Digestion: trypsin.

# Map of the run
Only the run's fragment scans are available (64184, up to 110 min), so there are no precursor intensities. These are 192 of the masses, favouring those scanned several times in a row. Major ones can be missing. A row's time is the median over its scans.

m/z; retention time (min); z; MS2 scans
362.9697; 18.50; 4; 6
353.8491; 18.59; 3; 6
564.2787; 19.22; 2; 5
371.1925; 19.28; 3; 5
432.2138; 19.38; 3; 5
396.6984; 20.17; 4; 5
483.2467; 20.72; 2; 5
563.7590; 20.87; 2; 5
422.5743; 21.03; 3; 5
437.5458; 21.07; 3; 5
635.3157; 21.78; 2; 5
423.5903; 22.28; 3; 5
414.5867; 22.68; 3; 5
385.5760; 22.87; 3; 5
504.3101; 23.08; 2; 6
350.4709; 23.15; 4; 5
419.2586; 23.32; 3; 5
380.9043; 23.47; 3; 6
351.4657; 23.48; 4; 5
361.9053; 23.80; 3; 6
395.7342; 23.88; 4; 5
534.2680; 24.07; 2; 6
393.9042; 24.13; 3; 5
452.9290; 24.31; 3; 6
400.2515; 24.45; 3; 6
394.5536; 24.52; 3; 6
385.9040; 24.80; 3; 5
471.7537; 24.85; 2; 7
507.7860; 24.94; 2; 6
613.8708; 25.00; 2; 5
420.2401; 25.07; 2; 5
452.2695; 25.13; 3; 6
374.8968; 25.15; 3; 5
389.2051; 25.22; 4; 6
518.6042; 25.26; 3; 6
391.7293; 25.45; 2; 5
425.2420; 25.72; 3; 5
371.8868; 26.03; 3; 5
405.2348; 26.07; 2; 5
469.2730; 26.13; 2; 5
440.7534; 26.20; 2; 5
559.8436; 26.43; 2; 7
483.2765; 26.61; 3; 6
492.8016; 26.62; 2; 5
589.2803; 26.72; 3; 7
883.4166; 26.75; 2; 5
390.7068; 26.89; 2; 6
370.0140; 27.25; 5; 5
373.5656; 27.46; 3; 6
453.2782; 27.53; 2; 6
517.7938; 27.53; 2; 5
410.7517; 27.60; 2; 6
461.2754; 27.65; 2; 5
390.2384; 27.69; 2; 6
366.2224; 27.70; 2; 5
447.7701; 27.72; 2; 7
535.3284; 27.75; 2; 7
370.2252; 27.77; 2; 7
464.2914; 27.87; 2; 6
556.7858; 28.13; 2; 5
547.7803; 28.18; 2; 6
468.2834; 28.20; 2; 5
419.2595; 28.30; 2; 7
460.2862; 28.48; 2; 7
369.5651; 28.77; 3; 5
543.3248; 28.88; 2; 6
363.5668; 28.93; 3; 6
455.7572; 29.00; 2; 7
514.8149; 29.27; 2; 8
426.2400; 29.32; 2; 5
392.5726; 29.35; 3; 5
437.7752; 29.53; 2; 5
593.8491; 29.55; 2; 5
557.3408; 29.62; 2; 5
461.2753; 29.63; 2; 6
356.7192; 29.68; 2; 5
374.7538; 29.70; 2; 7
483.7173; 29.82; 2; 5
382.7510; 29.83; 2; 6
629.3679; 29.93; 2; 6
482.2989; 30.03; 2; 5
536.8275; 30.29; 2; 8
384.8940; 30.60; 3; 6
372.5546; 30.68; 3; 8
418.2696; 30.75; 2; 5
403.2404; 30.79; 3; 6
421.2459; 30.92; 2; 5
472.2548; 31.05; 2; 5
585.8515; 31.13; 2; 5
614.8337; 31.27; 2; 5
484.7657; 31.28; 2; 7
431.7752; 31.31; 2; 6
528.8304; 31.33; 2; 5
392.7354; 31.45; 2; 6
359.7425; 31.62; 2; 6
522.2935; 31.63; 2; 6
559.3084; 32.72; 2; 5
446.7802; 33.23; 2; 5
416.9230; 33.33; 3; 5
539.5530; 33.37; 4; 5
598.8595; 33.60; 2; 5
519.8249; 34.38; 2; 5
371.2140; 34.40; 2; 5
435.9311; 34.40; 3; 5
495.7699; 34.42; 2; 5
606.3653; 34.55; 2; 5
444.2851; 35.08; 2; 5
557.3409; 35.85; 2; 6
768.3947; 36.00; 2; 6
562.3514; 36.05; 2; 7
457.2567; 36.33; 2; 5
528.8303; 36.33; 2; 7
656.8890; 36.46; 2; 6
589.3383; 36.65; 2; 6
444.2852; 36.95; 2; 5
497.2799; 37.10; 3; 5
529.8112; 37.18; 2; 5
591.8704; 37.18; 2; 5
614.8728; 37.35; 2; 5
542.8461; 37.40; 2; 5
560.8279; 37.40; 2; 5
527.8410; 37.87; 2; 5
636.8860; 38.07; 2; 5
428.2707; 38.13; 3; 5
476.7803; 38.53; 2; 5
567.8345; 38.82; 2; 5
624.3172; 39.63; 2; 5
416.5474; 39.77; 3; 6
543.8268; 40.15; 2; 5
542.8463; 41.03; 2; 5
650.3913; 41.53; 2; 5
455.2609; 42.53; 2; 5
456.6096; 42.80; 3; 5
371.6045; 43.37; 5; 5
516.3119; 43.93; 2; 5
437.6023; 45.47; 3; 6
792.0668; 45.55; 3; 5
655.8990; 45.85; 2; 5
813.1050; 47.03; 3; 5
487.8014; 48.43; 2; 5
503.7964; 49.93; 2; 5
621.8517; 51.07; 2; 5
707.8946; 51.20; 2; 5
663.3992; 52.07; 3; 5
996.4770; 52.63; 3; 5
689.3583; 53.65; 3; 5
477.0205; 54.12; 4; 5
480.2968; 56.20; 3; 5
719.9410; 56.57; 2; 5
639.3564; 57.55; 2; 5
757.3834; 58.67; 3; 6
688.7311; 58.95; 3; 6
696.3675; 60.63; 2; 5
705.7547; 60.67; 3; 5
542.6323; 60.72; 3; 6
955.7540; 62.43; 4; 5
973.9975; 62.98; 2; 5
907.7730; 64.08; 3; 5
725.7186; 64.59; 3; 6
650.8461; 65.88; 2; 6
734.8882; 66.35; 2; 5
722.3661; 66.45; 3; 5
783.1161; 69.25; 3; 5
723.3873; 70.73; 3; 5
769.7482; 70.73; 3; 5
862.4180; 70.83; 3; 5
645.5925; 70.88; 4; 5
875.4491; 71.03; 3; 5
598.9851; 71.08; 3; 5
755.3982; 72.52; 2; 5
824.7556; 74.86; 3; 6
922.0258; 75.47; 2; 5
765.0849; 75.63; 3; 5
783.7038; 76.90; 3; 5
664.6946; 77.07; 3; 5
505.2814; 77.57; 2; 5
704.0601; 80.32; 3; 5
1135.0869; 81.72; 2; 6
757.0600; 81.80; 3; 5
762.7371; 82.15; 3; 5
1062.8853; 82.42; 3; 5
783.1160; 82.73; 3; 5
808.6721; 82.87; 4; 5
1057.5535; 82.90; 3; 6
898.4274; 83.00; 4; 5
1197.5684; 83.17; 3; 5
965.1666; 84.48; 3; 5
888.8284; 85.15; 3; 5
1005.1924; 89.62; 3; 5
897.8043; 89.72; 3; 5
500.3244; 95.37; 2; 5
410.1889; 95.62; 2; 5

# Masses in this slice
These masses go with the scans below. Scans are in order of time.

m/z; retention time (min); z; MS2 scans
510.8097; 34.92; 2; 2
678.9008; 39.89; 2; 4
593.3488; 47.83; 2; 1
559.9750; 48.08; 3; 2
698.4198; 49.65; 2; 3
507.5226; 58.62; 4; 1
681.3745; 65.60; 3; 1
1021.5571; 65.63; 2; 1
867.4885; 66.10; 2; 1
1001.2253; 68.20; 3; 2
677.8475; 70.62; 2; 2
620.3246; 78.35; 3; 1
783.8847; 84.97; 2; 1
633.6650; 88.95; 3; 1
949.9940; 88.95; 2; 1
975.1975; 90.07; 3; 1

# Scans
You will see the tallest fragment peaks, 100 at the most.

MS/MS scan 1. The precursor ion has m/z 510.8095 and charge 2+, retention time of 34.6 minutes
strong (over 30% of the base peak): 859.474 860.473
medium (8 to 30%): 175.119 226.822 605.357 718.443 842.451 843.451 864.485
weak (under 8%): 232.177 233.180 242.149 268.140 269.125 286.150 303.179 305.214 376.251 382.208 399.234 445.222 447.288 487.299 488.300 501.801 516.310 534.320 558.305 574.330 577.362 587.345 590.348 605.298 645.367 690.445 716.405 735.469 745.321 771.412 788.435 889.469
Fragment matches:
175.12	y1
286.15	y2-NH3
303.18	y2
305.21	tag ion
376.25	b1
399.23	y3-NH3
447.29	b2
487.30	y4
501.80	precursor-H2O^2
516.31	b3-H2O
534.32	b3
574.33	y5
577.36	a4
587.35	b4-H2O
605.36	b4
645.37	y6
690.45	a5
718.44	b5
Candidates:
* [+304.2071]-AASALQR (99%)

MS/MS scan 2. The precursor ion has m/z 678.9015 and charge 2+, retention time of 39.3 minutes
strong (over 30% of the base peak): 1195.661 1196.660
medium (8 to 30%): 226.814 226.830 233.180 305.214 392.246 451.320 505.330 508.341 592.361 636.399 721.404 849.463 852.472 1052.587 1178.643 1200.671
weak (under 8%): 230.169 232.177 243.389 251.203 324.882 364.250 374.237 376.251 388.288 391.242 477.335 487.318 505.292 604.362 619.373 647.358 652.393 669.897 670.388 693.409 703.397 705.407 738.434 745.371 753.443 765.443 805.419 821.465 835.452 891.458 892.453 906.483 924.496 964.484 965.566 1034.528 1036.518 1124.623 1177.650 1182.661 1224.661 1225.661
Fragment matches:
305.21	tag ion
364.25	a1
392.25	b1
451.32	y1
477.34	a2
487.32	b2-H2O
505.33	b2
508.34	y2
592.36	b3
619.37	y3-NH3
636.40	y3
669.90	precursor-H2O^2
670.39	precursor-NH3^2
693.41	a4
703.40	b4-H2O
721.40	b4
765.44	y4
821.47	a5
835.45	y5-NH3
849.46	b5
852.47	y5
906.48	b6
965.57	y6
Candidates:
* [+304.2071]-SISEQGK[+304.2071] (99%)

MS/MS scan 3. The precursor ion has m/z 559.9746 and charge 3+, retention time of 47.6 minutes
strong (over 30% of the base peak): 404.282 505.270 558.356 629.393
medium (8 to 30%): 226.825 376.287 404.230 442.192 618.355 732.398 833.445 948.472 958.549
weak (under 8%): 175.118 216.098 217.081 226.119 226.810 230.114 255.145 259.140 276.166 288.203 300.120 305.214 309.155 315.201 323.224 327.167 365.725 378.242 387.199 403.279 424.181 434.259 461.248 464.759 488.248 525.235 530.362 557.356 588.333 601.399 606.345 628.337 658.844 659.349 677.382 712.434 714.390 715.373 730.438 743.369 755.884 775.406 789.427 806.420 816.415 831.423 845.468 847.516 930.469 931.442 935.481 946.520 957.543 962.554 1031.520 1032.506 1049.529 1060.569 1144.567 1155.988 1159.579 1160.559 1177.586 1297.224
Fragment matches:
175.12	y1
216.10	internal TN
217.08	internal TD
226.12	internal PGA
230.11	internal TQ
259.14	y2-NH3
276.17	y2
305.21	tag ion
327.17	internal PGAT
376.29	a1
387.20	y3-NH3
404.28	b1
442.19	internal PGATD
488.25	y4-NH3
505.27	y4
530.36	a3
558.36	b3
601.40	a4
618.36	y5
629.39	b4
712.43	b5-H2O
714.39	y6-H2O
715.37	y6-NH3
730.44	b5
732.40	y6
816.42	y7-NH3
833.45	y7
845.47	b6
930.47	y8-H2O
931.44	y8-NH3
946.52	b7
948.47	y8
1049.53	y9
1160.56	y11-NH3
1177.59	y11
Candidates:
* [+304.2071]-VPGATDTNITQTR (99%)

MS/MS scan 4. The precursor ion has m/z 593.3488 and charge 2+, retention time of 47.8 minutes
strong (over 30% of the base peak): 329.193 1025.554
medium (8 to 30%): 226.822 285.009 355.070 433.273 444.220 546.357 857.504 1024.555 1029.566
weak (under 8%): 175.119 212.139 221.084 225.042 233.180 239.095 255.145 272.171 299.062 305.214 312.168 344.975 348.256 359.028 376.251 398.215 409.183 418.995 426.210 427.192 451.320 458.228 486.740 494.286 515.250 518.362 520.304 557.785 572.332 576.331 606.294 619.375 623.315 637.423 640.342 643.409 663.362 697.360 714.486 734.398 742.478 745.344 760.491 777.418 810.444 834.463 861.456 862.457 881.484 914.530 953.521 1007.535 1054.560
Fragment matches:
175.12	y1
255.15	y2-NH3
272.17	y2
305.21	tag ion
312.17	y3-NH3
329.19	y3
348.26	a1
376.25	b1
426.21	y4-H2O
427.19	y4-NH3
433.27	b2
444.22	y4
518.36	a3
546.36	b3
623.32	y6-NH3
640.34	y6
643.41	b4
714.49	a5
742.48	b5
810.44	y8
857.50	b6
914.53	b7
Candidates:
* [+304.2071]-AGLPVN[+0.9840]GPR (99%)

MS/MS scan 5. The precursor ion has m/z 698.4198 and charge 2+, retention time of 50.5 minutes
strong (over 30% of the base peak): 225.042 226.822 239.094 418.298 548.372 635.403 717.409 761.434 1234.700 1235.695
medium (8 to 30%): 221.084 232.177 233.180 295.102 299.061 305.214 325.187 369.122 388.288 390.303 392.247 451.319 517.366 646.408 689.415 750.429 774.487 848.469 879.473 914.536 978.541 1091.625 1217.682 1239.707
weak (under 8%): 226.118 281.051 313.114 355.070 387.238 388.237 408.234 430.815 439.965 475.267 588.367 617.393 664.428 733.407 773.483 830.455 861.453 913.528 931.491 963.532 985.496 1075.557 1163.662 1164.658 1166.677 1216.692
Fragment matches:
305.21	tag ion
390.30	a1
418.30	b1
451.32	y1
517.37	b2
548.37	y2
617.39	y3-H2O
635.40	y3
646.41	b3
689.42	precursor-H2O^2
733.41	y4-NH3
750.43	y4
761.43	b4
830.46	b5-H2O
848.47	b5
879.47	y5
978.54	y6
Candidates:
* [+304.2071]-IVEDSPK[+304.2071] (99%)

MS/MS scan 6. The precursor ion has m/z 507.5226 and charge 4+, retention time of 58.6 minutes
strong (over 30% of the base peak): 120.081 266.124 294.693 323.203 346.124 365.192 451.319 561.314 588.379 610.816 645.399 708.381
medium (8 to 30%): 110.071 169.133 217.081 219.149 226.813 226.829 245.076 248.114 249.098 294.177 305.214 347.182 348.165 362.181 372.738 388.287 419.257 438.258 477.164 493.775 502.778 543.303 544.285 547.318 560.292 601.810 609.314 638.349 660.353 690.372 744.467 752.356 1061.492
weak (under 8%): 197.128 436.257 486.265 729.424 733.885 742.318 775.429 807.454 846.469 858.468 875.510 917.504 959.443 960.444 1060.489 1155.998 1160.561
Fragment matches:
110.07	imm. H
120.08	imm. F
169.13	internal VP-CO
197.13	internal VP
217.08	internal TD
245.08	internal DE
248.11	b2-H2O
249.10	b2-NH3
266.12	b2
294.69	y2^2
305.21	tag ion
323.20	y3^2
346.12	internal TDE
347.18	b3-H2O
348.17	b3-NH3
365.19	b3
372.74	y4^2
438.26	y5^2
451.32	y1
477.16	internal TDEM
493.78	y6-H2O^2
502.78	y6^2
543.30	b5-H2O
544.29	b5-NH3
560.29	y7^2
561.31	b5
588.38	y2
601.81	y8-H2O^2
610.82	y8^2
645.40	y3
660.35	y9^2
690.37	b6-H2O
708.38	b6
733.89	y10^2
744.47	y4
807.45	b7
875.51	y5
Candidates:
* QHVPVFVTDEMVGHK[+304.2071] (99%)

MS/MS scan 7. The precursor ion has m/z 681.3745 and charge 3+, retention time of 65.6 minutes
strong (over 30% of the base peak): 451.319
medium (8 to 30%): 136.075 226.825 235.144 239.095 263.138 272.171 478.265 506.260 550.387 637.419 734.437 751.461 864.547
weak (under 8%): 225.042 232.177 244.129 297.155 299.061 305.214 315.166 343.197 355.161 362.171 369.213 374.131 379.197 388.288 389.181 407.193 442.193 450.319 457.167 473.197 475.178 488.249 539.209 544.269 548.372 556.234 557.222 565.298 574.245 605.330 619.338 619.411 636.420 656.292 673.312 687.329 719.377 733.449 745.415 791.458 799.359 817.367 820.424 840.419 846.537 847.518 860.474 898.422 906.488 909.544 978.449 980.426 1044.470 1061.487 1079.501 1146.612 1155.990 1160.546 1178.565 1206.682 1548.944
Fragment matches:
136.08	imm. Y
235.14	a2
244.13	internal SGV
263.14	b2
297.16	internal LNS-H2O
305.21	tag ion
315.17	internal LNS
343.20	internal SGVV
374.13	internal NSGD
379.20	a4
389.18	b4-H2O
407.19	b4
451.32	y1
478.27	a5
488.25	b5-H2O
506.26	b5
550.39	y2
605.33	b6
619.41	y3-H2O
637.42	y3
719.38	b7
733.45	y4-H2O
734.44	y4-NH3
751.46	y4
846.54	y5-H2O
847.52	y5-NH3
864.55	y5
978.45	b10
1061.49	b11-H2O
1079.50	b11
1160.55	b12-H2O
1178.57	b12
Candidates:
* VYSGVVNSGDTVLNSVK[+304.2071] (99%)

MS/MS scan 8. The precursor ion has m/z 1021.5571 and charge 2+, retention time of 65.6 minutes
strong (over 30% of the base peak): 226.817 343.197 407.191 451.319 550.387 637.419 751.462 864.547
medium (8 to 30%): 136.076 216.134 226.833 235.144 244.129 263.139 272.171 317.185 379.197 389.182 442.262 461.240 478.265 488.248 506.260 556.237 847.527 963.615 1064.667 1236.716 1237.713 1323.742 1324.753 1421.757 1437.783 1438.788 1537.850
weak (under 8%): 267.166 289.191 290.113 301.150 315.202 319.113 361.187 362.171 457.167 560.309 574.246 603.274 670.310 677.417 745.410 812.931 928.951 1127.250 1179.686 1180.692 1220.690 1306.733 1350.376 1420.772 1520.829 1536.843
The same neutral mass as scan 7, in a different charge state and at about the same time. Shared peaks include that scan's b2, b4, b5, y1, y2, y3, y4 and y5.
Fragment matches:
136.08	imm. Y
235.14	a2
244.13	internal SGV
263.14	b2
301.15	internal VNS
343.20	internal SGVV
379.20	a4
389.18	b4-H2O
407.19	b4
451.32	y1
478.27	a5
488.25	b5-H2O
506.26	b5
550.39	y2
637.42	y3
751.46	y4
847.53	y5-NH3
864.55	y5
963.62	y6
1064.67	y7
1179.69	y8
1180.69	y8 13C
1236.72	y9
1323.74	y10
1324.75	y10 13C
1437.78	y11
1438.79	y11 13C
1536.84	y12
1537.85	y12 13C
Candidates:
* VYSGVVNSGDTVLNSVK[+304.2071] (99%)

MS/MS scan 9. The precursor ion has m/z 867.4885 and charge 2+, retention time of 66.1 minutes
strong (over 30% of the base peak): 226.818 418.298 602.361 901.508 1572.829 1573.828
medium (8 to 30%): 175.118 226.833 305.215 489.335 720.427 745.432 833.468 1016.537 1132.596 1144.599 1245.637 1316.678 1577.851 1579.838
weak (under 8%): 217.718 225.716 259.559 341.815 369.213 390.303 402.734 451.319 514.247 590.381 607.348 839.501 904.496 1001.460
Fragment matches:
175.12	y1
305.22	tag ion
390.30	a1
418.30	b1
489.34	b2
590.38	b3
602.36	y6
833.47	b6
901.51	y9
904.50	b7
1016.54	y10
1144.60	y12
1245.64	y13
1316.68	y14
Candidates:
* [+304.2071]-LATGAN[+0.9840]ALDTAAAIR (99%)

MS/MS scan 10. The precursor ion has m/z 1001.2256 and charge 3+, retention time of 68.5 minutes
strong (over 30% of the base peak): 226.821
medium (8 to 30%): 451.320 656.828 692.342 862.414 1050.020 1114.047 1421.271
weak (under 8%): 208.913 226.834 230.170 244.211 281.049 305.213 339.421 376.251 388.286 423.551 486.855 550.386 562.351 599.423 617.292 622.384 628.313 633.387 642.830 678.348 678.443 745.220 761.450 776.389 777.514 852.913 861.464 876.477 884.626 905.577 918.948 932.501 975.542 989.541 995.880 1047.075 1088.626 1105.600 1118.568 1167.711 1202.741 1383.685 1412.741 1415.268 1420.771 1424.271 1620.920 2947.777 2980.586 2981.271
Fragment matches:
305.21	tag ion
376.25	b1
451.32	y1
562.35	b3
622.38	y3
633.39	b4
761.45	b5
876.48	b6
975.54	b7
1088.63	b8
Candidates:
* [+304.2071]-ASVAQN[+0.9840]VILNETK[+304.2071]DDATGNK[+304.2071] (90%)

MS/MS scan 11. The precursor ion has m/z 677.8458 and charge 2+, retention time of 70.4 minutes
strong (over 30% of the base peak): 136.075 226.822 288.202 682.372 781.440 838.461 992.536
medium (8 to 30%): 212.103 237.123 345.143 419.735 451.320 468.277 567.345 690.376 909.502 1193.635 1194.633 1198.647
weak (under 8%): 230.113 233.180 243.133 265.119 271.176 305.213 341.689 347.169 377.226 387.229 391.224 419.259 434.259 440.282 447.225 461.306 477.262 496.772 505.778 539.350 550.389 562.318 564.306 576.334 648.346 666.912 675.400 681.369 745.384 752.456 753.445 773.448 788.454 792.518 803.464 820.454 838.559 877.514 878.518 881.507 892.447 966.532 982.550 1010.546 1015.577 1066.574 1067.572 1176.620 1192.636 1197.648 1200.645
Fragment matches:
136.08	imm. Y
212.10	internal GAT-H2O
230.11	internal GAT
237.12	internal TY-CO
265.12	internal TY
305.21	tag ion
345.14	y2
440.28	a1
468.28	b1
539.35	a2
567.35	b2
682.37	b3
753.45	a4
781.44	b4
820.45	b5-H2O
838.46	b5
881.51	a6
909.50	b6
982.55	a7
992.54	b7-H2O
1010.55	b7
Candidates:
* [+304.2071]-YVDVGATYY (99%)

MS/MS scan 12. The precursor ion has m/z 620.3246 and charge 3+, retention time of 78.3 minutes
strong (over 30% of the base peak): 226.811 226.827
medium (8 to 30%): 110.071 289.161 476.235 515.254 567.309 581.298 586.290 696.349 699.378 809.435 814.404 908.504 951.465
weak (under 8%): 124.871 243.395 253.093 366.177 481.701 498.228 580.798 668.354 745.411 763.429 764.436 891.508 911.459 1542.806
Fragment matches:
110.07	imm. H
253.09	internal HD
289.16	y2
366.18	internal HDL
476.24	y8^2
498.23	y4-NH3
515.25	y4
567.31	b2
580.80	b7^2
581.30	b7^2 13C
586.29	y5
668.35	a3
696.35	b3
699.38	y6
809.44	b4
814.40	y7
908.50	b5
951.47	y8
Candidates:
* [+304.2071]-FDEIVHDLAPENR (99%)

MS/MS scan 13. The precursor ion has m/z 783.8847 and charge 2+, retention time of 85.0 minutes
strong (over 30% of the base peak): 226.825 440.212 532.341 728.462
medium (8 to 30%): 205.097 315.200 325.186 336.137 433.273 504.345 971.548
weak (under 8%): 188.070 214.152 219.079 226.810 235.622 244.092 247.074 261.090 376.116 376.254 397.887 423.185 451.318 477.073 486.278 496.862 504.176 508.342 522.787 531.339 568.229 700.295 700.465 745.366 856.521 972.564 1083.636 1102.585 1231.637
Fragment matches:
205.10	y1
219.08	internal DM-CO
244.09	internal QD
247.07	internal DM
261.09	internal ME
325.19	internal PVQ
336.14	y2
376.12	internal DME
376.25	b1
433.27	b2
440.21	internal PVQD
504.18	internal QDME
504.35	a3
532.34	b3
700.30	internal PVQDME
700.47	a5
728.46	b5
856.52	b6
971.55	b7
1102.59	b8
1231.64	b9
Candidates:
* [+304.2071]-AGVPVQDMEMW (99%)

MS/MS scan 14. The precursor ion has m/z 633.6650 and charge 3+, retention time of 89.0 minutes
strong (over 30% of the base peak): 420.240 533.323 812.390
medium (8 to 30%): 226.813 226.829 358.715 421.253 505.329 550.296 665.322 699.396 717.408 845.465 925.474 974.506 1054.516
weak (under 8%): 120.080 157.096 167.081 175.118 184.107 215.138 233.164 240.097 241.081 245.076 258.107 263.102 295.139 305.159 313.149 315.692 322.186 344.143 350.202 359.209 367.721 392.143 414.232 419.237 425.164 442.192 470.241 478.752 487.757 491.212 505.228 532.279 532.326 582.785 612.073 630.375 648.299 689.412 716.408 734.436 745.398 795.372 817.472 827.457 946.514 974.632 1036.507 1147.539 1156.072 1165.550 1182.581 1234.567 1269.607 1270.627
Fragment matches:
120.08	imm. F
175.12	y1
240.10	internal QE-H2O
245.08	internal DE
258.11	internal QE
263.10	internal FD
295.14	internal PSQ-H2O
305.16	y2-NH3
313.15	internal PSQ
322.19	y2
344.14	internal DEV
392.14	internal FDE
420.24	b1
421.25	y3
442.19	internal PSQE
491.21	internal FDEV
505.23	internal EIFD
505.33	a2
533.32	b2
550.30	y4
582.79	y9-H2O^2
630.38	b3
648.30	y5-NH3
665.32	y5
689.41	a4
699.40	b4-H2O
717.41	b4
812.39	y6
817.47	a5
827.46	b5-H2O
845.47	b5
925.47	y7
946.51	a6
974.51	b6
1036.51	y8-H2O
1054.52	y8
1165.55	y9-NH3
1182.58	y9
1269.61	y10
Candidates:
* [+304.2071]-DLPSQEIFDEVFR (99%)

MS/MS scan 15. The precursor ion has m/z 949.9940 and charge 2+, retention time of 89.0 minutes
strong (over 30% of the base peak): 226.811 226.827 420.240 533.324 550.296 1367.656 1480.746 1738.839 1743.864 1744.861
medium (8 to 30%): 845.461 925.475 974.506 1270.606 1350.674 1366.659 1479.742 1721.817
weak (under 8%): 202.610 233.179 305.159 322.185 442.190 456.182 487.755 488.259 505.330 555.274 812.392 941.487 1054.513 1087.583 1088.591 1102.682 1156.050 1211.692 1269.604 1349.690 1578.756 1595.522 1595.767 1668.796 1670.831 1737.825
The same neutral mass as scan 14, at another charge and at about the same time. The peaks in common include that scan's b5, b6, y2, y4, y6, y7, y8 and y10.
Fragment matches:
305.16	y2-NH3
322.19	y2
420.24	b1
442.19	internal PSQE
505.33	a2
533.32	b2
550.30	y4
555.27	internal PSQEI
812.39	y6
845.46	b5
925.48	y7
974.51	b6
1054.51	y8
1087.58	b7
1088.59	b7 13C
1269.60	y10
1349.69	b9
1366.66	y11
1479.74	y12
Candidates:
* [+304.2071]-DLPSQEIFDEVFR (99%)

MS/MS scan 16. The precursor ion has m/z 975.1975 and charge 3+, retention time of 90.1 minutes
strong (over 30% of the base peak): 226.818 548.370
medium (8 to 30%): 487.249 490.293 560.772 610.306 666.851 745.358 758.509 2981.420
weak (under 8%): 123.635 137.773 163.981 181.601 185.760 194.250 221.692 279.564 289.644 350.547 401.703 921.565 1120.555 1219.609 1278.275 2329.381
Fragment matches:
490.29	b3
548.37	y2
758.51	y4
921.57	y5
1120.56	b9
1219.61	b10
Candidates:
* [+304.2071]-GGAPSTSEEVLEELALDYPLPK[+304.2071] (90%)

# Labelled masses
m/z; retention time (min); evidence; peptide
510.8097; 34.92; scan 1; [+304.2071]-AASALQR
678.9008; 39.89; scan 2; [+304.2071]-SISEQGK[+304.2071]
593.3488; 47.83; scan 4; [+304.2071]-AGLPVN[+0.9840]GPR
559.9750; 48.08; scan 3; [+304.2071]-VPGATDTNITQTR
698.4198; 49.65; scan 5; [+304.2071]-IVEDSPK[+304.2071]
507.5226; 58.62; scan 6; QHVPVFVTDEMVGHK[+304.2071]
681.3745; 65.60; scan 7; VYSGVVNSGDTVLNSVK[+304.2071]
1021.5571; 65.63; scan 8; VYSGVVNSGDTVLNSVK[+304.2071]
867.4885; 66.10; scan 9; [+304.2071]-LATGAN[+0.9840]ALDTAAAIR
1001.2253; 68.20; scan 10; [+304.2071]-ASVAQN[+0.9840]VILNETK[+304.2071]DDATGNK[+304.2071]
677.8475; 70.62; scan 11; [+304.2071]-YVDVGATYY
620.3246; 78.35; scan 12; [+304.2071]-FDEIVHDLAPENR
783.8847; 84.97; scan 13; [+304.2071]-AGVPVQDMEMW
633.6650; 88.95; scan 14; [+304.2071]-DLPSQEIFDEVFR
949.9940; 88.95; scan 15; [+304.2071]-DLPSQEIFDEVFR
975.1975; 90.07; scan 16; [+304.2071]-GGAPSTSEEVLEELALDYPLPK[+304.2071]